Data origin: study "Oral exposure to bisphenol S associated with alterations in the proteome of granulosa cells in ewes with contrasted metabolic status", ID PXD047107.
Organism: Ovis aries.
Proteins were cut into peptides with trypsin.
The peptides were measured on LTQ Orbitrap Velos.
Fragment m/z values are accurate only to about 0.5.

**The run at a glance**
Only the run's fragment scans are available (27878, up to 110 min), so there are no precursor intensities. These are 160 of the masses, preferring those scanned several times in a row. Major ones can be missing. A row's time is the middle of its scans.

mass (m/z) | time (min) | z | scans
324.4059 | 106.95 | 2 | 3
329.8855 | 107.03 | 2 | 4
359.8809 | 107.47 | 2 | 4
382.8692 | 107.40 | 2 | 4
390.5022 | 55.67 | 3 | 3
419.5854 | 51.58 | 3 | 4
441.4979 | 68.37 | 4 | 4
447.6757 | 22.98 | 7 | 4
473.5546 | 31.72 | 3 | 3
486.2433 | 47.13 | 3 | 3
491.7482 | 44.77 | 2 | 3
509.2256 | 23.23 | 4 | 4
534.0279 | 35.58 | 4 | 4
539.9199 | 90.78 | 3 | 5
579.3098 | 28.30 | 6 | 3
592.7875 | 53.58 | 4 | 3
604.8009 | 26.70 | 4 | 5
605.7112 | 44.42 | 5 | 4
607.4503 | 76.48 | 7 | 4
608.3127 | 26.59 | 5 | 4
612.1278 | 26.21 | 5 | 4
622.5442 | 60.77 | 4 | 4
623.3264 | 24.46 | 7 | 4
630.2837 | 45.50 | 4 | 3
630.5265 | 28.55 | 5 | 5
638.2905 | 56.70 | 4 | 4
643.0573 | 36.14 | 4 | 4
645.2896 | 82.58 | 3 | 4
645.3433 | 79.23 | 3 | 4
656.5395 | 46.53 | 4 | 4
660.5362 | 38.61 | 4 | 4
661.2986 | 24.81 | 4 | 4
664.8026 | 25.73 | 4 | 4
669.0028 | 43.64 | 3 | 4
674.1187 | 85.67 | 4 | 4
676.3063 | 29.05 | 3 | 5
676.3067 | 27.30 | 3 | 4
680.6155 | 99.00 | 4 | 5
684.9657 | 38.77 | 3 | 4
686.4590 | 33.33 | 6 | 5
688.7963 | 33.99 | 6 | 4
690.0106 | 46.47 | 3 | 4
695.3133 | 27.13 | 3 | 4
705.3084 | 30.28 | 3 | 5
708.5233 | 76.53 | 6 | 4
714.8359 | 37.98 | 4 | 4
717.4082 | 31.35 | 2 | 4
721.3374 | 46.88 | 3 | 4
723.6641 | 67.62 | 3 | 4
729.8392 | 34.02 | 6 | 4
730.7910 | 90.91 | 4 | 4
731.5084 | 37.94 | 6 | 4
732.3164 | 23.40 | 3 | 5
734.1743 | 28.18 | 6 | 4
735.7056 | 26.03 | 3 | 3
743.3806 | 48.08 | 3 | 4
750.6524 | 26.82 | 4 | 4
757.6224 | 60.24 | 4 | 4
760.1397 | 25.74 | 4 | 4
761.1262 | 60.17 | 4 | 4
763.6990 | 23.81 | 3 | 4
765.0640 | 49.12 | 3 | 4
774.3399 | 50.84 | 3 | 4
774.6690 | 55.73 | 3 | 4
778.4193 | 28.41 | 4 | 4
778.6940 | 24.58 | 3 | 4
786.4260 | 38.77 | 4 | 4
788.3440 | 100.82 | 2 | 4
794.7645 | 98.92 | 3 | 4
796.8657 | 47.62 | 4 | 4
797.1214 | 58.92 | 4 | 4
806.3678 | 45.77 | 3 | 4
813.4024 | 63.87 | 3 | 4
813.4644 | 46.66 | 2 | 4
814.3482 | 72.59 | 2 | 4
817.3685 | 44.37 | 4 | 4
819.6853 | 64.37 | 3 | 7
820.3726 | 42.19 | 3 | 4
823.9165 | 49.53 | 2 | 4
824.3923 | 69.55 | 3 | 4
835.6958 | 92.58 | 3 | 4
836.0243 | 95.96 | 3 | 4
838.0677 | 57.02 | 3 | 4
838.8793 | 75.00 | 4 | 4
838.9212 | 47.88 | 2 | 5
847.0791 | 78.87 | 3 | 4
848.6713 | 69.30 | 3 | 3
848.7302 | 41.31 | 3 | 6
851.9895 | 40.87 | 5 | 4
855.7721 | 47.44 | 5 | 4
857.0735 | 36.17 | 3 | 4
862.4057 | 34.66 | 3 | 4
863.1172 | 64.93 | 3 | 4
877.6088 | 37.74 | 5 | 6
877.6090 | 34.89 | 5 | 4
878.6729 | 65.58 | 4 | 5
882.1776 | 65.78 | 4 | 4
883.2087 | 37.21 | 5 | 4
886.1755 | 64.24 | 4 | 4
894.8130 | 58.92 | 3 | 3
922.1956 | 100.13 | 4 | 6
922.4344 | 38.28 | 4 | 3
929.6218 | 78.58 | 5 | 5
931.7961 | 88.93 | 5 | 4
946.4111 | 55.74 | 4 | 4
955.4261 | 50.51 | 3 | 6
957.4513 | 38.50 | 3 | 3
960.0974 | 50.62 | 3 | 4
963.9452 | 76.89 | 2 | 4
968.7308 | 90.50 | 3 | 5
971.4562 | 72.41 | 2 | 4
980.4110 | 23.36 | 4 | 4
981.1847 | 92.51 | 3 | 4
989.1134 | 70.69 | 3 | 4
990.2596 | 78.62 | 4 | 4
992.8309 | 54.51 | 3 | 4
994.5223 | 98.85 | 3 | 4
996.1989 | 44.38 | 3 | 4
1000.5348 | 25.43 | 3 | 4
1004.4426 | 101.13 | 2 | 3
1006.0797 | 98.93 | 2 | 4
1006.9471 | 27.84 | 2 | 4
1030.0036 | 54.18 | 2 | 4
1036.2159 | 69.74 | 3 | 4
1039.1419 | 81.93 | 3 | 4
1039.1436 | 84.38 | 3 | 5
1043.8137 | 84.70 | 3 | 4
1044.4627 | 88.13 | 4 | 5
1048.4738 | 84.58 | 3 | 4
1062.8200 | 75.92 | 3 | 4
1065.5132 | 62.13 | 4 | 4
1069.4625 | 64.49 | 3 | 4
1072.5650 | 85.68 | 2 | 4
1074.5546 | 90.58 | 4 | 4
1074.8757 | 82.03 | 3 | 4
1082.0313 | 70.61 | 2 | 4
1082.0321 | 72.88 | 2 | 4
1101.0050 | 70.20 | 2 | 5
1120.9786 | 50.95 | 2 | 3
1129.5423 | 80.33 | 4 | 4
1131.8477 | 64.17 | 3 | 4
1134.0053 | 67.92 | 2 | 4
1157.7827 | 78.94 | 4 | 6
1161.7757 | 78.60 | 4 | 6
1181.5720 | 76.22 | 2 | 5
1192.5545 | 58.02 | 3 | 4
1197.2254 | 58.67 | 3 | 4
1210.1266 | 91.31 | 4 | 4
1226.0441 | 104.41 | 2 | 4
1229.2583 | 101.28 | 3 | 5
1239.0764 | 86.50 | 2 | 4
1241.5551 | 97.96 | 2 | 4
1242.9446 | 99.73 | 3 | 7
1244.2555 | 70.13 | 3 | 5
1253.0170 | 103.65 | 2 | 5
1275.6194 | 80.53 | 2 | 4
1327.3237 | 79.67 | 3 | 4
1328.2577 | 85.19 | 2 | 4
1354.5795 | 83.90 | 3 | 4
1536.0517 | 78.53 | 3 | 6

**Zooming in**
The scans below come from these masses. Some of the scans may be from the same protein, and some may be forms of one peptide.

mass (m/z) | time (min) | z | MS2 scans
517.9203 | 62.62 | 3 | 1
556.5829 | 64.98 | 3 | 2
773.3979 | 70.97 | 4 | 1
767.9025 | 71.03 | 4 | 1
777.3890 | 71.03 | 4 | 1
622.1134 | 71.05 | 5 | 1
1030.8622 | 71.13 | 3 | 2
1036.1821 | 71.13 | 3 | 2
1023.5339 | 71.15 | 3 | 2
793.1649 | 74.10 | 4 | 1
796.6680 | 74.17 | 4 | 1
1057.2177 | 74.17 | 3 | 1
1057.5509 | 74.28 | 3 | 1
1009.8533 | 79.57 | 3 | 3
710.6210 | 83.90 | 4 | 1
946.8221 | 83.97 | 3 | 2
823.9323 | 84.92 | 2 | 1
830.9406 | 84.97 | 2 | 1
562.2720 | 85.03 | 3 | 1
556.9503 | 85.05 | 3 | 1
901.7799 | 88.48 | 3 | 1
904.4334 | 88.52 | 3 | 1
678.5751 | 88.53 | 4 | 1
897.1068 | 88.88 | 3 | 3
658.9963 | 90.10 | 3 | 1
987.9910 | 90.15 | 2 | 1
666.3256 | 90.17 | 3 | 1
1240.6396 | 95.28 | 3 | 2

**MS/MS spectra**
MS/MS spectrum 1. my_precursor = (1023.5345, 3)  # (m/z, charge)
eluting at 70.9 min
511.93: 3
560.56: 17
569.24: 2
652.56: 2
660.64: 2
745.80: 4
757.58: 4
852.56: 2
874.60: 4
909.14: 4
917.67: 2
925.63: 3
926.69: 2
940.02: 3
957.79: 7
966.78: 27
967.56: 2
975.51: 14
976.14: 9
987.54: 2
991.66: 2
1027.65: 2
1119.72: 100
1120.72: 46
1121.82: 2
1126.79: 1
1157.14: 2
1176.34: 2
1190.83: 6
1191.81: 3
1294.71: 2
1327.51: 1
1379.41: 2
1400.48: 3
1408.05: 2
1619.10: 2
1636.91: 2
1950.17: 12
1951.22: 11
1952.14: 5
Peaks accounted for:
| m/z | ion |
|---|---|
| 757.58 | y7 |
| 925.63 | y9 |
| 511.93 | y10 2+ |
| 1119.72 | y11 |
| 560.56 | y11 2+ |
| 1190.83 | y12 |
| 652.56 | y13 2+ |
| 852.56 | b9 |
| 1636.91 | b17 |
| 940.02 | b19 2+ |
| 1950.17 | b20 |
| 975.51 | b20 2+ |
| 874.60 | b18-H2O 2+ |
| 966.78 | b20-H2O 2+ |
| 926.69 | y9 13C |
| 1120.72 | y11 13C |
| 1191.81 | y12 13C |
| 1951.22 | b20 13C |
Candidate: THAAGTPSEPSATVTVEELAPPPAPTLTVAR
Probability correct: 90%

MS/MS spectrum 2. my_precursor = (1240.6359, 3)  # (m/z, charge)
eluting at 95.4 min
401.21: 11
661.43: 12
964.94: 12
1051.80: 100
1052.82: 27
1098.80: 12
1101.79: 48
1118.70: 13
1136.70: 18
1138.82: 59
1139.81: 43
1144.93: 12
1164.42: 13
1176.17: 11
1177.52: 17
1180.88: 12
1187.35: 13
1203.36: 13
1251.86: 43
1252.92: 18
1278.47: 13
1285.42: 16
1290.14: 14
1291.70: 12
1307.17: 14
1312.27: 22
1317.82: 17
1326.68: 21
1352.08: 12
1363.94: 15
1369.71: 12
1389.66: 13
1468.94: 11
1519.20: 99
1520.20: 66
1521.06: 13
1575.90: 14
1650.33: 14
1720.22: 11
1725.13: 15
Peaks accounted for:
| m/z | ion |
|---|---|
| 1051.80 | y10 |
| 1138.82 | y11 |
| 1251.86 | y12 |
| 1369.71 | y27 2+ |
| 1136.70 | b11 |
| 1575.90 | b16 |
| 1101.79 | b22 2+ |
| 1291.70 | b26 2+ |
| 1118.70 | b11-H2O |
| 1519.20 | y30 2+ or y15 |
| 1052.82 | y10 13C |
| 1139.81 | y11 13C |
| 1252.92 | y12 13C |
Candidate: DSAPAELVLSDGTLPAPELSAEPAVLSPTPGALVQLR + a calcium ion in place of two protons (+37.947 Da) (site open)
Probability correct: 40%
Alternative assignments: something else (prob. 60%)

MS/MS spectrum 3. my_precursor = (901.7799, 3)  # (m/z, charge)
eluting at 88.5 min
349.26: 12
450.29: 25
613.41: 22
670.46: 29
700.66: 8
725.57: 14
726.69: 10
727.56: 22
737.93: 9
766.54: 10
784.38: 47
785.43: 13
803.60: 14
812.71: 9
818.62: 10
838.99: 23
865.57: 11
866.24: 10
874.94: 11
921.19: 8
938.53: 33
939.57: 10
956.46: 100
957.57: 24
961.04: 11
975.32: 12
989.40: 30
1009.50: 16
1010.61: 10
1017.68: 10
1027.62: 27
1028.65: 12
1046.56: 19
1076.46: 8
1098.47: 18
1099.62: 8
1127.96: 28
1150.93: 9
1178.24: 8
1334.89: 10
Peaks accounted for:
| m/z | ion |
|---|---|
| 349.26 | y2 |
| 450.29 | y3 |
| 613.41 | y4 |
| 670.46 | y5 |
| 727.56 | y6 |
| 784.38 | y7 |
| 956.46 | y9 |
| 1027.62 | y10 |
| 1098.47 | y11 |
| 1334.89 | b12 |
| 803.60 | b15 2+ |
| 838.99 | b16 2+ |
| 874.94 | b17 2+ |
| 989.40 | b20 2+ |
| 1017.68 | b21 2+ |
| 1127.96 | b23 2+ |
| 1178.24 | b24 2+ |
| 938.53 | y9-H2O |
| 1009.50 | y10-H2O |
| 737.93 | b14-H2O 2+ |
| 865.57 | b17-H2O 2+ |
| 785.43 | y7 13C |
| 939.57 | y9-H2O 13C |
| 957.57 | y9 13C |
| 1010.61 | y10-H2O 13C |
| 1028.65 | y10 13C |
| 1099.62 | y11 13C |
Candidate: ASTSPDRVFFLLSALAAGDGGGYTC[Carbamidomethyl]R[Methyl]
Probability correct: 40%
Alternative assignments: something else (prob. 60%)

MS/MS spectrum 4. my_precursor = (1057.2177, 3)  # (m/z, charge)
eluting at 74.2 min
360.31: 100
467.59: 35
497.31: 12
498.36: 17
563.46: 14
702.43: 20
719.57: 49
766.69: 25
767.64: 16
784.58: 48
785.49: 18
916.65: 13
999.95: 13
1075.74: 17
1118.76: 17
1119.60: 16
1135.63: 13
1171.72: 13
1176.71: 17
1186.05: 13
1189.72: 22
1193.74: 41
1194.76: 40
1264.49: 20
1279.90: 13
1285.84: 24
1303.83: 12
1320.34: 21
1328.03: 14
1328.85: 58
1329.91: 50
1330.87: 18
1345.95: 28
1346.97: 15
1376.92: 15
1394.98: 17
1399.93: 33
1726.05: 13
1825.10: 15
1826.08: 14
Peaks accounted for:
| m/z | ion |
|---|---|
| 719.57 | y5 |
| 360.31 | y5 2+ |
| 467.59 | y7 2+ |
| 1135.63 | y9 |
| 1345.95 | y11 |
| 784.58 | b7 |
| 1825.10 | b18 |
| 702.43 | y5-NH3 |
| 916.65 | y7-NH3 |
| 1118.76 | y9-NH3 |
| 1399.93 | y12-NH3 |
| 497.31 | b5-H2O |
| 498.36 | b5-NH3 |
| 1176.71 | b12-NH3 |
| 1193.74 | b12 or y22 2+ |
| 785.49 | b7 13C |
| 1346.97 | y11 13C |
| 1826.08 | b18 13C |
Candidate: ESAQVLRPGSPASLTC[Carbamidomethyl]VAPLSDVDFQLRR
Probability correct: 90%

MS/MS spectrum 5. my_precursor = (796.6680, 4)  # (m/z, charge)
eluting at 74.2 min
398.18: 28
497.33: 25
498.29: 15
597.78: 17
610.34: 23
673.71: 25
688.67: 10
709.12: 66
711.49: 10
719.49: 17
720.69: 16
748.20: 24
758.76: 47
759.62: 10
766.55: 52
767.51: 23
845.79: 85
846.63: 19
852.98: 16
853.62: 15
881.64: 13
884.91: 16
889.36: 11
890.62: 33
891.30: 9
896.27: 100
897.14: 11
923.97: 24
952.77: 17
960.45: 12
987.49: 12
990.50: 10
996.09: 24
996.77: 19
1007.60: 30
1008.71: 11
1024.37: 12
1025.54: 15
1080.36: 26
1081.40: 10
Peaks accounted for:
| m/z | ion |
|---|---|
| 719.49 | y5 |
| 709.12 | y12 2+ |
| 758.76 | y13 2+ |
| 845.79 | y14 2+ |
| 896.27 | y15 2+ |
| 952.77 | y16 2+ |
| 996.09 | y17 2+ |
| 1080.36 | y19 2+ |
| 852.98 | y23 3+ |
| 890.62 | y24 3+ |
| 881.64 | b8 |
| 1025.54 | b10 |
| 748.20 | b15 2+ |
| 398.18 | b4-H2O |
| 497.33 | b5-H2O |
| 610.34 | b6-H2O |
| 766.55 | b7-H2O |
| 1007.60 | b10-H2O |
| 597.78 | y15 3+ or b12 2+ |
| 767.51 | b7-H2O 13C |
| 1008.71 | b10-H2O 13C |
Candidate: ESAQVLRPGSPASLTC[Propionamide]VAPLSDVDFQLRR
Probability correct: 40%
Alternative assignments: something else (prob. 60%)

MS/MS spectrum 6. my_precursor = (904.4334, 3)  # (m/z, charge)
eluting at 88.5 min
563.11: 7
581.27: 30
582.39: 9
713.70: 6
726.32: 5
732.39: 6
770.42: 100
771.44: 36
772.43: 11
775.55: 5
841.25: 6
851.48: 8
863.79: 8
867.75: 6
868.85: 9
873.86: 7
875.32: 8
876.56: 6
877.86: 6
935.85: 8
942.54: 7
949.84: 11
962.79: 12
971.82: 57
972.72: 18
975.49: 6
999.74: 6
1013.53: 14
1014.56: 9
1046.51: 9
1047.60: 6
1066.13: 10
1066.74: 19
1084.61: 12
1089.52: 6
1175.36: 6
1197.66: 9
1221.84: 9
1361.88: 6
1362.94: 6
Peaks accounted for:
| m/z | ion |
|---|---|
| 770.42 | y7 |
| 942.54 | y9 |
| 1013.53 | y10 |
| 1084.61 | y11 |
| 1197.66 | y12 |
| 1066.13 | y20 2+ |
| 581.27 | b6 |
| 971.82 | b19 2+ |
| 962.79 | b19-H2O 2+ |
| 582.39 | b6 13C |
| 771.44 | y7 13C |
| 1014.56 | y10 13C |
Candidate: ASTSPDRVFFLLSALAAGDGGGYTC[Carbamidomethyl]R with a sodium ion in place of a proton (+21.982 Da) (unlocalised)
Probability correct: 40%
Alternative assignments: something else (prob. 60%)

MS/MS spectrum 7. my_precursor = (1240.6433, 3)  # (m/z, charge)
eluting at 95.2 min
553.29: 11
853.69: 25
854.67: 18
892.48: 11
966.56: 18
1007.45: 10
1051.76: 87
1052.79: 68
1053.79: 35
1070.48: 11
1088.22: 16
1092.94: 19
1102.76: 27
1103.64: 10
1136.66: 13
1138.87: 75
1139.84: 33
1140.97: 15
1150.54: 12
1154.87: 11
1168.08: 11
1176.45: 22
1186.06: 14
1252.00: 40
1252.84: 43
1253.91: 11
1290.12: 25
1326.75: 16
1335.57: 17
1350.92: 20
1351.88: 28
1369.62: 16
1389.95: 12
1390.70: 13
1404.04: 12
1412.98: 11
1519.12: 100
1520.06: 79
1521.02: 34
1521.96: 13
Peaks accounted for:
| m/z | ion |
|---|---|
| 853.69 | y8 |
| 1051.76 | y10 |
| 1138.87 | y11 |
| 1252.00 | y12 |
| 1350.92 | y13 |
| 1176.45 | y23 2+ |
| 1369.62 | y27 2+ |
| 1412.98 | y28 2+ |
| 1150.54 | b23 2+ |
| 1335.57 | b27 2+ |
| 553.29 | b6-H2O |
| 1351.88 | b14-H2O |
| 892.48 | b18-H2O 2+ |
| 1404.04 | y14-H2O or y28-H2O 2+ |
| 1519.12 | y15 or y30 2+ |
| 1052.79 | y10 13C |
| 1139.84 | y11 13C |
Candidate: DSAPAELVLSDGTLPAPELSAEPAVLSPTPGALVQLR + a potassium ion in place of a proton (+37.956 Da) (site open)
Probability correct: 40%
Alternative assignments: something else (prob. 60%)

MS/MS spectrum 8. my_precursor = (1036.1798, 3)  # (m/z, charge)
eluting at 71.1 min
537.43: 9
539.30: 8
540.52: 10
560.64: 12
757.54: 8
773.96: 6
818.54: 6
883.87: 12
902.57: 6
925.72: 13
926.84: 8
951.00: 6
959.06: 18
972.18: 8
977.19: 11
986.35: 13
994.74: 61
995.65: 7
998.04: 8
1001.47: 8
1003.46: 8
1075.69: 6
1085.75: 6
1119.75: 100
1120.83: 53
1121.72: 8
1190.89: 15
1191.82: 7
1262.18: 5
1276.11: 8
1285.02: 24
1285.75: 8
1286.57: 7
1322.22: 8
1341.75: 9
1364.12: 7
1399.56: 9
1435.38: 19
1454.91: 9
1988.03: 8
Peaks accounted for:
| m/z | ion |
|---|---|
| 757.54 | y7 |
| 925.72 | y9 |
| 1119.75 | y11 |
| 560.64 | y11 2+ |
| 1190.89 | y12 |
| 1285.02 | y25 2+ |
| 1364.12 | y27 2+ |
| 1399.56 | y28 2+ |
| 539.30 | b6 |
| 902.57 | b18 2+ |
| 959.06 | b19 2+ |
| 1988.03 | b20 |
| 994.74 | b20 2+ |
| 1322.22 | b27-H2O 2+ |
| 926.84 | y9 13C |
| 1120.83 | y11 13C |
| 1191.82 | y12 13C |
Candidate: THAAGTPSEPSATVTVEELAPPPAPTLTVAR + a calcium ion in place of two protons (+37.947 Da) (site open)
Probability correct: 40%
Alternative assignments: something else (prob. 60%)

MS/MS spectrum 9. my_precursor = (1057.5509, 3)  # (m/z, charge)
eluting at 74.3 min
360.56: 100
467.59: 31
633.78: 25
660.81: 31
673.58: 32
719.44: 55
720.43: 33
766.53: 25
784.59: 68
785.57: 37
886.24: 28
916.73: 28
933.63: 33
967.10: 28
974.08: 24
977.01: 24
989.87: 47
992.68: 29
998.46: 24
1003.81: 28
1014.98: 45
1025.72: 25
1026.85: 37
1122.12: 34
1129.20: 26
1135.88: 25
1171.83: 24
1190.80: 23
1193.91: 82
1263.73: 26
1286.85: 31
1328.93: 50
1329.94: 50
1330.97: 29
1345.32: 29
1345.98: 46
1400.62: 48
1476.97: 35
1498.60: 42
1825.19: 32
Peaks accounted for:
| m/z | ion |
|---|---|
| 719.44 | y5 |
| 360.56 | y5 2+ |
| 933.63 | y7 |
| 467.59 | y7 2+ |
| 1135.88 | y9 |
| 1345.98 | y11 |
| 673.58 | y11 2+ |
| 1193.91 | y22 2+ |
| 886.24 | y24 3+ |
| 784.59 | b7 |
| 1025.72 | b10 |
| 1825.19 | b18 |
| 1498.60 | b28 2+ |
| 916.73 | y7-NH3 |
| 766.53 | b7-H2O |
| 1263.73 | b13-NH3 |
| 720.43 | y5 13C |
| 785.57 | b7 13C |
Candidate: ESAQVLRPGSPASLTC[Carbamidomethyl]VAPLSDVDFQLRR via the M+1 peak
Probability correct: 80%
Alternative assignments: something else (prob. 20%)

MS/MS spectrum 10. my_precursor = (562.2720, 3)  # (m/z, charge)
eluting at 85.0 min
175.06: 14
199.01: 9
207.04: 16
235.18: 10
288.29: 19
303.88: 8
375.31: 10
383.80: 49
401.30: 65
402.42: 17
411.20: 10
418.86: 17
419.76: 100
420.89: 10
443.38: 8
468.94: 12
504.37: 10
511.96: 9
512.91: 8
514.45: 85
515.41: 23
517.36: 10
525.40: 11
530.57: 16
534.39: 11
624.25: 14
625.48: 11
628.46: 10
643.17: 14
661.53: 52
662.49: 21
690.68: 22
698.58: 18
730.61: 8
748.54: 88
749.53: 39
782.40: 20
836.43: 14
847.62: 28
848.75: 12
Peaks accounted for: nothing assigned
Candidate: none found

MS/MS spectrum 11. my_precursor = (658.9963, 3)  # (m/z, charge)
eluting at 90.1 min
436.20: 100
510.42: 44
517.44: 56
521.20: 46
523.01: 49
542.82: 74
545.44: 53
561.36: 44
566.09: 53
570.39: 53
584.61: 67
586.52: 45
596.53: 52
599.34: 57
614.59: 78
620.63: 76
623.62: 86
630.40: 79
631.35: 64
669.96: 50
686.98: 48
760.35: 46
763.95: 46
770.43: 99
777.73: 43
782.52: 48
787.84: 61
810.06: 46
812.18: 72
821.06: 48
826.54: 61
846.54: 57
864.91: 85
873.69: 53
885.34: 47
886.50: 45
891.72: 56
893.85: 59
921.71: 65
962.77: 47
Peaks accounted for:
| m/z | ion |
|---|---|
| 436.20 | y3 |
| 599.34 | y4 |
| 770.43 | y7 |
| 885.34 | y8 |
| 542.82 | y11 2+ |
| 864.91 | y17 2+ |
| 891.72 | b8 |
| 962.77 | b9 |
| 517.44 | b10 2+ |
| 821.06 | b17 2+ |
Candidate: VFFLLSALAAGDGGGYTC[Carbamidomethyl]R
Probability correct: 90%

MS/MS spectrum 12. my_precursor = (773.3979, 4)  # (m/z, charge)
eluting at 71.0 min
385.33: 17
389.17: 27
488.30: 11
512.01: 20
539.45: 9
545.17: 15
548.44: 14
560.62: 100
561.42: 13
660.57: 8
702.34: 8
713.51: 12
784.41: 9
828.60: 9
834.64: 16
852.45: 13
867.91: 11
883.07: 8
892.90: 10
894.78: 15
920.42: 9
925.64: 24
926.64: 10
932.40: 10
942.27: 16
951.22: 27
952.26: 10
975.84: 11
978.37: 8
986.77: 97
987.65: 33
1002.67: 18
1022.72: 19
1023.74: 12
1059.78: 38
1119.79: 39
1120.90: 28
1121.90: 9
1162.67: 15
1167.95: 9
Peaks accounted for:
| m/z | ion |
|---|---|
| 660.57 | y6 |
| 828.60 | y8 |
| 925.64 | y9 |
| 1022.72 | y10 |
| 512.01 | y10 2+ |
| 1119.79 | y11 |
| 560.62 | y11 2+ |
| 892.90 | y17 2+ |
| 539.45 | b6 |
| 852.45 | b9 |
| 894.78 | b18 2+ |
| 951.22 | b19 2+ |
| 986.77 | b20 2+ |
| 1167.95 | b24 2+ |
| 978.37 | b20-NH3 2+ |
| 942.27 | y18 2+ or b19-H2O 2+ |
| 926.64 | y9 13C |
| 1023.74 | y10 13C |
| 1120.90 | y11 13C |
Candidate: THAAGTPSEPSATVTVEELAPPPAPTLTVAR and a sodium ion in place of a proton (+21.982 Da), position not fixed by the fragments
Probability correct: 40%
Alternative assignments: something else (prob. 60%)

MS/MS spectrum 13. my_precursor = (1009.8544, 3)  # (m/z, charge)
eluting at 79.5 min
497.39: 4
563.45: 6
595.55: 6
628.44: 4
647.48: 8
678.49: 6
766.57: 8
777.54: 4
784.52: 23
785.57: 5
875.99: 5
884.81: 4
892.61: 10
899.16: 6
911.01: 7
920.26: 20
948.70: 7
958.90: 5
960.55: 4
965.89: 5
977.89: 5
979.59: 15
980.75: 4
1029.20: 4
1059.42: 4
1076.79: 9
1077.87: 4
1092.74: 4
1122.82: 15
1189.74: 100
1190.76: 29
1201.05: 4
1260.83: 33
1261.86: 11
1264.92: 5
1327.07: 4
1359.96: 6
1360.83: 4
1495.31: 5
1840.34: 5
Peaks accounted for:
| m/z | ion |
|---|---|
| 563.45 | y4 |
| 678.49 | y5 |
| 777.54 | y6 |
| 892.61 | y7 |
| 979.59 | y8 |
| 1092.74 | y9 |
| 1189.74 | y10 |
| 595.55 | y10 2+ |
| 1260.83 | y11 |
| 1359.96 | y12 |
| 628.44 | b6 |
| 784.52 | b7 |
| 884.81 | b17 2+ |
| 920.26 | b18 2+ |
| 497.39 | b5-H2O |
| 766.57 | b7-H2O |
| 911.01 | b18-H2O 2+ |
| 1122.82 | y21 2+ or b11 |
| 785.57 | b7 13C |
| 980.75 | y8 13C |
| 1190.76 | y10 13C |
| 1261.86 | y11 13C |
| 1360.83 | y12 13C |
Candidate: ESAQVLRPGSPASLTC[Propionamide]VAPLSDVDFQLR
Probability correct: 25%
Alternative assignments: something else (prob. 75%)

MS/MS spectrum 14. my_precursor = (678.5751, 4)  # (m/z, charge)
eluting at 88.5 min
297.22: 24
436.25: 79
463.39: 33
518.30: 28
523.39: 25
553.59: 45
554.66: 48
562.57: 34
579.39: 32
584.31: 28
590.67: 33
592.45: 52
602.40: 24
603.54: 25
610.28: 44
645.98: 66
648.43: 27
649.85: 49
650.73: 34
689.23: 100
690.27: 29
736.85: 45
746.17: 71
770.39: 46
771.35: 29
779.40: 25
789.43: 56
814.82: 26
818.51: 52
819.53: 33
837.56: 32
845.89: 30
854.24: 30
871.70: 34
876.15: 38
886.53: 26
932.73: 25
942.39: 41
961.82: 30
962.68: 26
Peaks accounted for:
| m/z | ion |
|---|---|
| 436.25 | y3 |
| 770.39 | y7 |
| 518.30 | y10 2+ |
| 645.98 | y13 2+ |
| 689.23 | y14 2+ |
| 746.17 | y15 2+ |
| 876.15 | y17 2+ |
| 789.43 | y22 3+ |
| 818.51 | y23 3+ |
| 771.35 | y7 13C |
Candidate: ASTSPDRVFFLLSALAAGDGGGYTC[Carbamidomethyl]R with a sodium ion in place of a proton (+21.982 Da); the site is not settled
Probability correct: 90%

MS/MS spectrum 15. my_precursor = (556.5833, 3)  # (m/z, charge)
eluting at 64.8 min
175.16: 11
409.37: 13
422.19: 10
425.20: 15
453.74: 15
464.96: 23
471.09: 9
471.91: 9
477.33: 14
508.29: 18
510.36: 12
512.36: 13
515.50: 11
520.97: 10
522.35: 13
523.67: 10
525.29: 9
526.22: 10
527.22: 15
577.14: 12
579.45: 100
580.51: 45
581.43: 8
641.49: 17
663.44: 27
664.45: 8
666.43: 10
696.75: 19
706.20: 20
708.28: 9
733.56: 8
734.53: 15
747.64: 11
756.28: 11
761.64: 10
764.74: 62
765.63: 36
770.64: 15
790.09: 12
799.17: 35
Peaks accounted for:
| m/z | ion |
|---|---|
| 175.16 | y1 |
| 477.33 | y4 |
| 663.44 | y5 |
| 734.53 | y6 |
| 641.49 | y11 2+ |
| 706.20 | y12 2+ |
| 770.64 | y13 2+ |
| 799.17 | y14 2+ |
| 747.64 | b14 2+ |
| 664.45 | y5 13C |
Candidate: AGEEEPLAVAWSTNR with a calcium ion in place of two protons (+37.947 Da); the site is not settled
Probability correct: 90%

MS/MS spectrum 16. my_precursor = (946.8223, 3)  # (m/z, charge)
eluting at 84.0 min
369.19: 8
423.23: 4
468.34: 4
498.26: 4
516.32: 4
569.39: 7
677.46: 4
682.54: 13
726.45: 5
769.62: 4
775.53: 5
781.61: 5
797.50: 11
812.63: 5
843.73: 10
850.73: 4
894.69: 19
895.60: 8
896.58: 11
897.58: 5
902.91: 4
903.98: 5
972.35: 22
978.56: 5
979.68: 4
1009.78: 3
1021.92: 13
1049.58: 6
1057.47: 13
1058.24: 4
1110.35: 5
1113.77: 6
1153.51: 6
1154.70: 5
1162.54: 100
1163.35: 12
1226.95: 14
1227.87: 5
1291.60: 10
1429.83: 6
Peaks accounted for:
| m/z | ion |
|---|---|
| 468.34 | y4 |
| 569.39 | y5 |
| 682.54 | y6 |
| 781.61 | y7 |
| 894.69 | y8 |
| 1009.78 | y9 |
| 843.73 | y15 2+ |
| 972.35 | y17 2+ |
| 1021.92 | y18 2+ |
| 1057.47 | y19 2+ |
| 1113.77 | y20 2+ |
| 1162.54 | y21 2+ |
| 1226.95 | y22 2+ |
| 1291.60 | y23 2+ |
| 516.32 | b5 |
| 726.45 | b7 |
| 797.50 | b8 |
| 896.58 | b9 |
| 369.19 | b4-H2O |
| 498.26 | b5-H2O |
| 895.60 | y8 13C |
| 897.58 | b9 13C |
Candidate: AGEEEPLAVAWSTNRFADLVLTHVGR
Probability correct: 99%

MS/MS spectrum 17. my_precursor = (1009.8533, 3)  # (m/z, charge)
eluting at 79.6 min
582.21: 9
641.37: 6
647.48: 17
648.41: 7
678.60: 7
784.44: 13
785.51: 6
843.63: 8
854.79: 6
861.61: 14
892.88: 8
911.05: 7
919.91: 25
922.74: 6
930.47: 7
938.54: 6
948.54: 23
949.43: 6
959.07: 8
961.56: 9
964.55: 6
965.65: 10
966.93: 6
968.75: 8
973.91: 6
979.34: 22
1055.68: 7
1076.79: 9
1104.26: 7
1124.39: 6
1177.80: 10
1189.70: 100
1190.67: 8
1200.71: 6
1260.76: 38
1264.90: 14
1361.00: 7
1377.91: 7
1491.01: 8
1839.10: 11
Peaks accounted for: nothing assigned
Candidate: not identified

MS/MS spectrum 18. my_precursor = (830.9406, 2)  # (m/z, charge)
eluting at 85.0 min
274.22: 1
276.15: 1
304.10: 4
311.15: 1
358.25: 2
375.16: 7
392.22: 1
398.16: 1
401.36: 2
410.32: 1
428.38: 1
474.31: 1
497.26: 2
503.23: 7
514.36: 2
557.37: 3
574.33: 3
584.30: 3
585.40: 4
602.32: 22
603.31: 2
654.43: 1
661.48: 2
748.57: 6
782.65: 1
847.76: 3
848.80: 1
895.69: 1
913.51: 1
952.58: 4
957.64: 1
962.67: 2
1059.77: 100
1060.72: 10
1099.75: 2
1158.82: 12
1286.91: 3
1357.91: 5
Peaks accounted for:
| m/z | ion |
|---|---|
| 401.36 | y3 |
| 661.48 | y5 |
| 748.57 | y6 |
| 847.76 | y7 |
| 962.67 | y8 |
| 1059.77 | y9 |
| 1158.82 | y10 |
| 1286.91 | y11 |
| 1357.91 | y12 |
| 304.10 | b2 |
| 375.16 | b3 |
| 503.23 | b4 |
| 602.32 | b5 |
| 913.51 | b8 |
| 584.30 | b5-H2O |
| 585.40 | b5-NH3 |
| 276.15 | a2 |
| 574.33 | a5 |
| 603.31 | b5 13C |
| 848.80 | y7 13C |
| 1060.72 | y9 13C |
Candidate: C[Propionamide]EAQVPDVSFLLLR
Probability correct: 75%
Alternative assignments: something else (prob. 25%)

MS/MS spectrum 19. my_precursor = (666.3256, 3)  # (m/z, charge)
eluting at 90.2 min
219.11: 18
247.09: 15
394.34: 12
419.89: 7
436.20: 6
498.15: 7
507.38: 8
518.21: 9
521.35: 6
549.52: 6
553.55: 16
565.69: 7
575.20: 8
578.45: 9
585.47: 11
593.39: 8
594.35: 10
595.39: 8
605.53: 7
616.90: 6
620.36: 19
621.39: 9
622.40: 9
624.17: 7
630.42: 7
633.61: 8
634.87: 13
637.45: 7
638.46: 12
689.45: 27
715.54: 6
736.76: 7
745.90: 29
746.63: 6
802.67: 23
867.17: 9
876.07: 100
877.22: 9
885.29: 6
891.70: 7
Peaks accounted for:
| m/z | ion |
|---|---|
| 436.20 | y3 |
| 518.21 | y10 2+ |
| 553.55 | y11 2+ |
| 745.90 | y15 2+ |
| 802.67 | y16 2+ |
| 876.07 | y17 2+ |
| 247.09 | b2 |
| 394.34 | b3 |
| 507.38 | b4 |
| 620.36 | b5 |
| 891.70 | b8 |
| 867.17 | y17-H2O 2+ |
| 605.53 | b12-H2O 2+ |
| 689.45 | y14 2+ or b6-H2O |
| 621.39 | b5 13C |
Candidate: VFFLLSALAAGDGGGYTC[Carbamidomethyl]R + a sodium ion in place of a proton (+21.982 Da) (site open)
Probability correct: 40%
Alternative assignments: something else (prob. 60%)

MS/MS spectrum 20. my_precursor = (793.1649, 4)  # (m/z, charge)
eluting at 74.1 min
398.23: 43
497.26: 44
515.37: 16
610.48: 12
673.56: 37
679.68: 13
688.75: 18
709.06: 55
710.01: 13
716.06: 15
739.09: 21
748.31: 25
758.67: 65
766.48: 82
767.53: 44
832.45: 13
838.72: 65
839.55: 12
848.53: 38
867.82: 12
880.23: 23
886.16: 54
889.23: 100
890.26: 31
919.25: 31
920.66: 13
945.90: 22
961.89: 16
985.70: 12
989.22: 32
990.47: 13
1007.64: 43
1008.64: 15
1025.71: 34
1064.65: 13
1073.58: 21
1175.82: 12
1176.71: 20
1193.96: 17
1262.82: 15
Peaks accounted for:
| m/z | ion |
|---|---|
| 673.56 | y11 2+ |
| 709.06 | y12 2+ |
| 758.67 | y13 2+ |
| 838.72 | y14 2+ |
| 889.23 | y15 2+ |
| 945.90 | y16 2+ |
| 989.22 | y17 2+ |
| 716.06 | y19 3+ |
| 848.53 | y23 3+ |
| 886.16 | y24 3+ |
| 919.25 | y25 3+ |
| 515.37 | b5 |
| 1025.71 | b10 |
| 748.31 | b15 2+ |
| 398.23 | b4-H2O |
| 610.48 | b6-H2O |
| 766.48 | b7-H2O |
| 920.66 | b9-H2O |
| 1007.64 | b10-H2O |
| 1175.82 | b12-H2O |
| 1176.71 | b12-NH3 |
| 688.75 | b14-H2O 2+ |
| 739.09 | b15-H2O 2+ or y20-H2O 3+ |
| 880.23 | y15-H2O 2+ or y24-H2O 3+ |
| 961.89 | b19 2+ or y26 3+ |
| 1193.96 | y22 2+ or b12 |
| 1262.82 | b13-H2O or y23-H2O 2+ |
| 767.53 | b7-H2O 13C |
| 1008.64 | b10-H2O 13C |
Candidate: ESAQVLRPGSPASLTC[Carbamidomethyl]VAPLSDVDFQLRR
Probability correct: 90%

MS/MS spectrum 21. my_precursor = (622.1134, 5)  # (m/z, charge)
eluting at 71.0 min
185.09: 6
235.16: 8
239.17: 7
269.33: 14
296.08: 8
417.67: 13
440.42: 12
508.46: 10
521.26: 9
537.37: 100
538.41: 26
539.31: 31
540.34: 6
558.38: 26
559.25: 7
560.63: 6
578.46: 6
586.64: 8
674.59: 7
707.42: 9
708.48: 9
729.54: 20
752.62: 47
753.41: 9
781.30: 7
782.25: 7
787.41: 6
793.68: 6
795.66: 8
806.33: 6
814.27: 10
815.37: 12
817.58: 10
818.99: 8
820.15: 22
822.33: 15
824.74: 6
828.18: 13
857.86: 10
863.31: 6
Peaks accounted for: nothing assigned
Candidate: not identified

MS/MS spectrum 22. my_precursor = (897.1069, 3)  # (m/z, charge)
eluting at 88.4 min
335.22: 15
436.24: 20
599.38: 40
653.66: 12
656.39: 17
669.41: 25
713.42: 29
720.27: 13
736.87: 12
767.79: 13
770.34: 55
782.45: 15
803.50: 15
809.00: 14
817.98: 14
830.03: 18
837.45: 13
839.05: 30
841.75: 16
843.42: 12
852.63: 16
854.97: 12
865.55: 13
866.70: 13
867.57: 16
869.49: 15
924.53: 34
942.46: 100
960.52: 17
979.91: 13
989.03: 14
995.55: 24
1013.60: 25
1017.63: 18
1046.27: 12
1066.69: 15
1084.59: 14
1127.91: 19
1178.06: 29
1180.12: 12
Against scan 11, the neutral mass is about 714.33 Da heavier. Recurring here: that scan's y3, y4 and y7. Moved by the same mass, divided by the ion's charge: scan 11's b17 2+ to 1178.06 (b24 2+ here).
Peaks accounted for:
| m/z | ion |
|---|---|
| 335.22 | y2 |
| 436.24 | y3 |
| 599.38 | y4 |
| 656.39 | y5 |
| 713.42 | y6 |
| 770.34 | y7 |
| 942.46 | y9 |
| 1013.60 | y10 |
| 1084.59 | y11 |
| 803.50 | b15 2+ |
| 839.05 | b16 2+ |
| 960.52 | b19 2+ |
| 989.03 | b20 2+ |
| 1017.63 | b21 2+ |
| 1046.27 | b22 2+ |
| 1127.91 | b23 2+ |
| 1178.06 | b24 2+ |
| 924.53 | y9-H2O |
| 995.55 | y10-H2O |
| 669.41 | y14-H2O 2+ |
| 830.03 | b16-H2O 2+ |
Candidate: ASTSPDRVFFLLSALAAGDGGGYTC[Carbamidomethyl]R
Probability correct: 90%

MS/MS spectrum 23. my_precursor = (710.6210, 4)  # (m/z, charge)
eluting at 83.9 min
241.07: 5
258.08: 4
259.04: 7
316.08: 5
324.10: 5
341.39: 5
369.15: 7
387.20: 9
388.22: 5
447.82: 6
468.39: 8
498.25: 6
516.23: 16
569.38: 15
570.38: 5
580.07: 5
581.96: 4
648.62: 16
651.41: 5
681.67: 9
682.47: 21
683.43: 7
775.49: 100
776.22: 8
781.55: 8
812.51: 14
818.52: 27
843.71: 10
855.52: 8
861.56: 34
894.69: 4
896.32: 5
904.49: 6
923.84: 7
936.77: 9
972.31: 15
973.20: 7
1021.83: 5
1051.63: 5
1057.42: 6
Peaks accounted for:
| m/z | ion |
|---|---|
| 468.39 | y4 |
| 569.38 | y5 |
| 682.47 | y6 |
| 781.55 | y7 |
| 894.69 | y8 |
| 447.82 | y8 2+ |
| 843.71 | y15 2+ |
| 936.77 | y16 2+ |
| 972.31 | y17 2+ |
| 648.62 | y17 3+ |
| 1021.83 | y18 2+ |
| 681.67 | y18 3+ |
| 1057.42 | y19 2+ |
| 775.49 | y21 3+ |
| 818.52 | y22 3+ |
| 861.56 | y23 3+ |
| 258.08 | b3 |
| 387.20 | b4 |
| 516.23 | b5 |
| 369.15 | b4-H2O |
| 498.25 | b5-H2O |
| 812.51 | y22-H2O 3+ or y22-NH3 3+ |
| 855.52 | y23-H2O 3+ or y23-NH3 3+ |
| 570.38 | y5 13C |
| 683.43 | y6 13C |
Candidate: AGEEEPLAVAWSTNRFADLVLTHVGR via the M+1 peak
Probability correct: 95%

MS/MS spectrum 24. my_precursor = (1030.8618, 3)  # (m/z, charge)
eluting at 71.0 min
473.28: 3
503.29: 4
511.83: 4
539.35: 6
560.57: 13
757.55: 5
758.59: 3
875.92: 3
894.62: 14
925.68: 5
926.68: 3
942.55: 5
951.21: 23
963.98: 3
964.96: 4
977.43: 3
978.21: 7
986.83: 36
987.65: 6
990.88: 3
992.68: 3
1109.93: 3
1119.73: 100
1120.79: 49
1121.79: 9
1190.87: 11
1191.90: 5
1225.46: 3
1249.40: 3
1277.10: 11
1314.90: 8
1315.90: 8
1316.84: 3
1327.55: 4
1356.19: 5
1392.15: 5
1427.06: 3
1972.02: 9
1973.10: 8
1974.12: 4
Peaks accounted for:
| m/z | ion |
|---|---|
| 757.55 | y7 |
| 925.68 | y9 |
| 511.83 | y10 2+ |
| 1119.73 | y11 |
| 560.57 | y11 2+ |
| 1190.87 | y12 |
| 1277.10 | y25 2+ |
| 1327.55 | y26 2+ |
| 1427.06 | y29 2+ |
| 539.35 | b6 |
| 894.62 | b18 2+ |
| 951.21 | b19 2+ |
| 1972.02 | b20 |
| 986.83 | b20 2+ |
| 926.68 | y9 13C |
| 1120.79 | y11 13C |
| 1191.90 | y12 13C |
| 1973.10 | b20 13C |
Candidate: THAAGTPSEPSATVTVEELAPPPAPTLTVAR + a sodium ion in place of a proton (+21.982 Da) (site open)
Probability correct: 40%
Alternative assignments: something else (prob. 60%)

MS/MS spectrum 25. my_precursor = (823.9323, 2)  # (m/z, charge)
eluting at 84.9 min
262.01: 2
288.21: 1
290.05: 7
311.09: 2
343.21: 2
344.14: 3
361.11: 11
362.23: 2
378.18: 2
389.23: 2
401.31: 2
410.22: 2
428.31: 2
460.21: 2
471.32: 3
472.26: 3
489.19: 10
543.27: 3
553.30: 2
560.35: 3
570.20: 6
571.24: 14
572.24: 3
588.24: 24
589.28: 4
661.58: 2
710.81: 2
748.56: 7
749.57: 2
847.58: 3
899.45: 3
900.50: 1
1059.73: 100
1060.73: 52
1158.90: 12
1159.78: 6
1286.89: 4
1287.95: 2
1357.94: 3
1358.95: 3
Peaks accounted for:
| m/z | ion |
|---|---|
| 288.21 | y2 |
| 401.31 | y3 |
| 661.58 | y5 |
| 748.56 | y6 |
| 847.58 | y7 |
| 1059.73 | y9 |
| 1158.90 | y10 |
| 1286.89 | y11 |
| 1357.94 | y12 |
| 290.05 | b2 |
| 361.11 | b3 |
| 489.19 | b4 |
| 588.24 | b5 |
| 899.45 | b8 |
| 344.14 | b3-NH3 |
| 471.32 | b4-H2O |
| 472.26 | b4-NH3 |
| 570.20 | b5-H2O |
| 571.24 | b5-NH3 |
| 560.35 | a5 |
| 362.23 | b3 13C |
| 572.24 | b5-NH3 13C |
| 589.28 | b5 13C |
| 749.57 | y6 13C |
| 900.50 | b8 13C |
| 1060.73 | y9 13C |
| 1159.78 | y10 13C |
| 1287.95 | y11 13C |
| 1358.95 | y12 13C |
Candidate: C[Carbamidomethyl]EAQVPDVSFLLLR
Probability correct: 99%

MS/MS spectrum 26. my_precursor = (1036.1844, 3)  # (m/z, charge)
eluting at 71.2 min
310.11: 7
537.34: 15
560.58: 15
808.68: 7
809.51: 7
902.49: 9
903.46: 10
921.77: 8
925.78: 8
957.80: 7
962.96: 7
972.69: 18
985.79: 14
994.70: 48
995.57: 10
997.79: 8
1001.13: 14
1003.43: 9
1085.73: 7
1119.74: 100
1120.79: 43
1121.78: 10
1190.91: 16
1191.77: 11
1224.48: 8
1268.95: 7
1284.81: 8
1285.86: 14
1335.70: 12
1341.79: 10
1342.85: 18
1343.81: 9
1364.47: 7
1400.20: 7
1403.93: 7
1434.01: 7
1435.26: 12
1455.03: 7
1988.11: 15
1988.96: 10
Peaks accounted for:
| m/z | ion |
|---|---|
| 925.78 | y9 |
| 1119.74 | y11 |
| 560.58 | y11 2+ |
| 1190.91 | y12 |
| 1284.81 | y25 2+ |
| 902.49 | b18 2+ |
| 1988.11 | b20 |
| 994.70 | b20 2+ |
| 1224.48 | b25 2+ |
| 1285.86 | y13-H2O |
| 972.69 | y19-H2O 2+ |
| 985.79 | b20-H2O 2+ |
| 1120.79 | y11 13C |
| 1191.77 | y12 13C |
| 1988.96 | b20 13C |
Candidate: THAAGTPSEPSATVTVEELAPPPAPTLTVAR + a calcium ion in place of two protons (+37.947 Da) (site open)
Probability correct: 40%
Alternative assignments: something else (prob. 60%)

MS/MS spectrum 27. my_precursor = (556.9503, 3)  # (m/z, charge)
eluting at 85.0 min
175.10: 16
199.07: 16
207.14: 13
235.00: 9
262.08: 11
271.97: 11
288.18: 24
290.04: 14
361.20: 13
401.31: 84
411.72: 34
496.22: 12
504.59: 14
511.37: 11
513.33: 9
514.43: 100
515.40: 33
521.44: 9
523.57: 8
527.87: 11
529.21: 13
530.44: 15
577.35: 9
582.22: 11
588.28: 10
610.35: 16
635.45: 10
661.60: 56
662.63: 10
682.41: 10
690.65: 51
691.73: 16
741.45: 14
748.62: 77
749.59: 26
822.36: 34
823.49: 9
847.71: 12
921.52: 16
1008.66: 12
Peaks accounted for: nothing assigned
Candidate: no confident match

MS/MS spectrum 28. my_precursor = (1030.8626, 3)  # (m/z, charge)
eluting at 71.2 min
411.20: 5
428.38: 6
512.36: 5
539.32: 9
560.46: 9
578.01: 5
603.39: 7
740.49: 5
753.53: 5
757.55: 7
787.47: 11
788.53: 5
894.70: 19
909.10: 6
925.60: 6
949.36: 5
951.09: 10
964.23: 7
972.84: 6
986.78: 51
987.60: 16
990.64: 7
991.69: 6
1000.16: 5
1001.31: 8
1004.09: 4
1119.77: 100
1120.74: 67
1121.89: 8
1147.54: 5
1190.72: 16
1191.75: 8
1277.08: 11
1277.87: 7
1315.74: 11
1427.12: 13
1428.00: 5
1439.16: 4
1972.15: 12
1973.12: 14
Peaks accounted for:
| m/z | ion |
|---|---|
| 757.55 | y7 |
| 925.60 | y9 |
| 1119.77 | y11 |
| 560.46 | y11 2+ |
| 1190.72 | y12 |
| 1277.08 | y25 2+ |
| 1427.12 | y29 2+ |
| 539.32 | b6 |
| 894.70 | b18 2+ |
| 951.09 | b19 2+ |
| 1972.15 | b20 |
| 986.78 | b20 2+ |
| 428.38 | y4-H2O |
| 740.49 | y7-NH3 |
| 1120.74 | y11 13C |
| 1191.75 | y12 13C |
| 1973.12 | b20 13C |
Candidate: THAAGTPSEPSATVTVEELAPPPAPTLTVAR and a sodium ion in place of a proton (+21.982 Da), position not fixed by the fragments
Probability correct: 40%
Alternative assignments: something else (prob. 60%)

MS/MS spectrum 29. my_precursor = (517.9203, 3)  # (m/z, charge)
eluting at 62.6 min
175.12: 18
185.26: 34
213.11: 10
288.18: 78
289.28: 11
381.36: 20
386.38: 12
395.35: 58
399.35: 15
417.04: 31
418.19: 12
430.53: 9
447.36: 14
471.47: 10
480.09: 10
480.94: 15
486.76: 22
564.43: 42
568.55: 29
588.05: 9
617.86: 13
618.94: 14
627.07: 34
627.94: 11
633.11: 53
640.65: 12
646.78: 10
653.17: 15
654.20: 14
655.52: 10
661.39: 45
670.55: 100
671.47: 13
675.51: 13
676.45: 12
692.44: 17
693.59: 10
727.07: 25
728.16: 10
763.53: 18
Peaks accounted for:
| m/z | ion |
|---|---|
| 175.12 | y1 |
| 288.18 | y2 |
| 417.04 | y3 |
| 564.43 | y4 |
| 692.44 | y5 |
| 763.53 | y6 |
| 627.07 | y11 2+ |
| 670.55 | y12 2+ |
| 727.07 | y13 2+ |
| 213.11 | b2 |
| 395.35 | b8 2+ |
| 568.55 | b11 2+ |
| 633.11 | b12 2+ |
| 399.35 | y3-H2O |
| 386.38 | b8-H2O 2+ |
| 185.26 | a2 |
| 418.19 | y3 13C |
| 693.59 | y5 13C |
Candidate: VLSPAGPEAQFELR plus a calcium ion in place of two protons (+37.947 Da), site not determined
Probability correct: 90%

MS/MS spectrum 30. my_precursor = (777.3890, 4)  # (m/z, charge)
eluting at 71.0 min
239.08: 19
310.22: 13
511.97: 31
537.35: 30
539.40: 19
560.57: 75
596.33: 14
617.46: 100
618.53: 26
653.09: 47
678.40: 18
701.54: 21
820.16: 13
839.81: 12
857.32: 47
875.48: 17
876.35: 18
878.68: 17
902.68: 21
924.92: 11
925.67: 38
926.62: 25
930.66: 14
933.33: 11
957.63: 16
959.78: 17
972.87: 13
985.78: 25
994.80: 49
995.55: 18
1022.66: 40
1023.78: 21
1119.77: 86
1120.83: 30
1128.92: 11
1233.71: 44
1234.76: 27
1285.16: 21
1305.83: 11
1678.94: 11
Peaks accounted for: nothing assigned
Candidate: no confident match

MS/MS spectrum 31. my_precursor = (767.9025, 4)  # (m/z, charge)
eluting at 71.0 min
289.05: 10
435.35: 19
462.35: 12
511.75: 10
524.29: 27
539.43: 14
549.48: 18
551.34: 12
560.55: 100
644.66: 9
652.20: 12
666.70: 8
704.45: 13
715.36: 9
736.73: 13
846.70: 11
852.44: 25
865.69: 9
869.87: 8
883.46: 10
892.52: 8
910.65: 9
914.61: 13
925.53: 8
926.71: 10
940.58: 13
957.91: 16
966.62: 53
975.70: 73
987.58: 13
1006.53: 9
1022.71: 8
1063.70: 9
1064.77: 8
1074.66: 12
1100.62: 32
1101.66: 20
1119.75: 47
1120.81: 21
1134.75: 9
Same neutral mass as scan 1, at another charge and at about the same time. Shared peaks include that scan's b9, b20 2+, y9, y11 and y11 2+.
Peaks accounted for:
| m/z | ion |
|---|---|
| 925.53 | y9 |
| 1022.71 | y10 |
| 1119.75 | y11 |
| 560.55 | y11 2+ |
| 539.43 | b6 |
| 852.44 | b9 |
| 883.46 | b18 2+ |
| 975.70 | b20 2+ |
| 966.62 | b20-H2O 2+ |
| 1063.70 | b22-H2O 2+ |
| 1120.81 | y11 13C |
Candidate: THAAGTPSEPSATVTVEELAPPPAPTLTVAR
Probability correct: 90%

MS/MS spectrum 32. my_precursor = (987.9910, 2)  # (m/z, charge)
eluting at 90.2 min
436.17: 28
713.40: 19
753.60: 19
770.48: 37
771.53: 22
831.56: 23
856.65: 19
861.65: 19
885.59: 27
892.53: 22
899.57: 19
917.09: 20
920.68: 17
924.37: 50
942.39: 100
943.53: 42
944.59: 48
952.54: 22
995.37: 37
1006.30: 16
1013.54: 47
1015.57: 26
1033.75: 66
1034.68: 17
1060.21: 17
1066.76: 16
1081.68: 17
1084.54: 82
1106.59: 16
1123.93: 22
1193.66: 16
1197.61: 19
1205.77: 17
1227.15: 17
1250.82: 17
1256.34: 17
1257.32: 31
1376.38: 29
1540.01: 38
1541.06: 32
The same neutral mass as scan 11, in a different charge state and at about the same time. Shared peaks include scan 11's y3, y7 and y8.
Peaks accounted for:
| m/z | ion |
|---|---|
| 436.17 | y3 |
| 713.40 | y6 |
| 770.48 | y7 |
| 885.59 | y8 |
| 942.39 | y9 |
| 1013.54 | y10 |
| 1084.54 | y11 |
| 1197.61 | y12 |
| 1033.75 | b10 |
| 1205.77 | b12 |
| 1540.01 | b16 |
| 944.59 | b9-H2O |
| 1015.57 | b10-H2O |
| 771.53 | y7 13C |
| 943.53 | y9 13C |
| 1034.68 | b10 13C |
| 1541.06 | b16 13C |
Candidate: VFFLLSALAAGDGGGYTC[Carbamidomethyl]R
Probability correct: 99%

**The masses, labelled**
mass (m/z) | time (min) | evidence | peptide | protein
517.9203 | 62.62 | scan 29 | VLSPAGPEAQFELR with a calcium ion in place of two protons (+37.947 Da) (unlocalised) | Ig-like domain-containing protein (A0A836CZR9)
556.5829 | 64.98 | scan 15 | AGEEEPLAVAWSTNR with a calcium ion in place of two protons (+37.947 Da); the site is not settled | Ig-like domain-containing protein (A0A836CZR9)
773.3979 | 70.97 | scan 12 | THAAGTPSEPSATVTVEELAPPPAPTLTVAR + a sodium ion in place of a proton (+21.982 Da) (site open) (only a guess) | Ig-like domain-containing protein (A0A836CZR9), if the peptide is right
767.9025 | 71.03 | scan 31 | THAAGTPSEPSATVTVEELAPPPAPTLTVAR | Ig-like domain-containing protein (A0A836CZR9)
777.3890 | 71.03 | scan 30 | unknown | -
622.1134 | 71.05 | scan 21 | unknown | -
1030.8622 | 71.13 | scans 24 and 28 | THAAGTPSEPSATVTVEELAPPPAPTLTVAR and a sodium ion in place of a proton (+21.982 Da), position not fixed by the fragments (only a guess) | Ig-like domain-containing protein (A0A836CZR9), if the peptide is right
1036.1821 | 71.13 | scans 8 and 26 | THAAGTPSEPSATVTVEELAPPPAPTLTVAR with a calcium ion in place of two protons (+37.947 Da) (unlocalised) (only a guess) | Ig-like domain-containing protein (A0A836CZR9), if the peptide is right
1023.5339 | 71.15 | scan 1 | THAAGTPSEPSATVTVEELAPPPAPTLTVAR | Ig-like domain-containing protein (A0A836CZR9)
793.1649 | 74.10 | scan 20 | ESAQVLRPGSPASLTC[Carbamidomethyl]VAPLSDVDFQLRR | Ig-like domain-containing protein (A0A836CZR9)
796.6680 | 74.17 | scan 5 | ESAQVLRPGSPASLTC[Propionamide]VAPLSDVDFQLRR (only a guess) | Ig-like domain-containing protein (A0A836CZR9), if the peptide is right
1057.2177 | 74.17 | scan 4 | ESAQVLRPGSPASLTC[Carbamidomethyl]VAPLSDVDFQLRR | Ig-like domain-containing protein (A0A836CZR9)
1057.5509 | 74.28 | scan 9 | ESAQVLRPGSPASLTC[Carbamidomethyl]VAPLSDVDFQLRR via the M+1 peak (uncertain) | Ig-like domain-containing protein (A0A836CZR9), if the peptide is right
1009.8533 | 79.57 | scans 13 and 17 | ESAQVLRPGSPASLTC[Propionamide]VAPLSDVDFQLR (only a guess) | Ig-like domain-containing protein (A0A836CZR9), if the peptide is right
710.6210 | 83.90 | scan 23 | AGEEEPLAVAWSTNRFADLVLTHVGR via the M+1 peak | Ig-like domain-containing protein (A0A836CZR9)
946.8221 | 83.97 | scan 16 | AGEEEPLAVAWSTNRFADLVLTHVGR | Ig-like domain-containing protein (A0A836CZR9)
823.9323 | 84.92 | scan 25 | C[Carbamidomethyl]EAQVPDVSFLLLR | Ig-like domain-containing protein (A0A836CZR9)
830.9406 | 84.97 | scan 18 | C[Propionamide]EAQVPDVSFLLLR (uncertain) | Ig-like domain-containing protein (A0A836CZR9), if the peptide is right
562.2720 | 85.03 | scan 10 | unknown | -
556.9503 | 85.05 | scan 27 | unknown | -
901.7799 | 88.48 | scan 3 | ASTSPDRVFFLLSALAAGDGGGYTC[Carbamidomethyl]R[Methyl] (only a guess) | Ig-like domain-containing protein (A0A836CZR9), if the peptide is right
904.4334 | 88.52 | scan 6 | ASTSPDRVFFLLSALAAGDGGGYTC[Carbamidomethyl]R and a sodium ion in place of a proton (+21.982 Da), position not fixed by the fragments (only a guess) | Ig-like domain-containing protein (A0A836CZR9), if the peptide is right
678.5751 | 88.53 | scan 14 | ASTSPDRVFFLLSALAAGDGGGYTC[Carbamidomethyl]R with a sodium ion in place of a proton (+21.982 Da); the site is not settled | Ig-like domain-containing protein (A0A836CZR9)
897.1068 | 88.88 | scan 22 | ASTSPDRVFFLLSALAAGDGGGYTC[Carbamidomethyl]R | Ig-like domain-containing protein (A0A836CZR9)
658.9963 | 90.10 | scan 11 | VFFLLSALAAGDGGGYTC[Carbamidomethyl]R | Ig-like domain-containing protein (A0A836CZR9)
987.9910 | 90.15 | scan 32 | VFFLLSALAAGDGGGYTC[Carbamidomethyl]R | Ig-like domain-containing protein (A0A836CZR9)
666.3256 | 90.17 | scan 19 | VFFLLSALAAGDGGGYTC[Carbamidomethyl]R and a sodium ion in place of a proton (+21.982 Da), position not fixed by the fragments (only a guess) | Ig-like domain-containing protein (A0A836CZR9), if the peptide is right
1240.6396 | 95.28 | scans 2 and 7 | DSAPAELVLSDGTLPAPELSAEPAVLSPTPGALVQLR plus a potassium ion in place of a proton (+37.956 Da), site not determined (only a guess) | Ig-like domain-containing protein (A0A836CZR9), if the peptide is right

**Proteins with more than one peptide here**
- Scans 1, 4, 11, 14, 15, 16, 20, 22, 23, 25, 29, 31 and 32: 8 peptides of Ig-like domain-containing protein (JEQ12_005802, A0A836CZR9). These scans cover residues 189-248, 258-283, 357-370 and 431-470 of its 503 residues. Scans 2, 3, 5, 6, 7, 8, 9, 12, 13, 18, 19, 24, 26 and 28 may belong here too.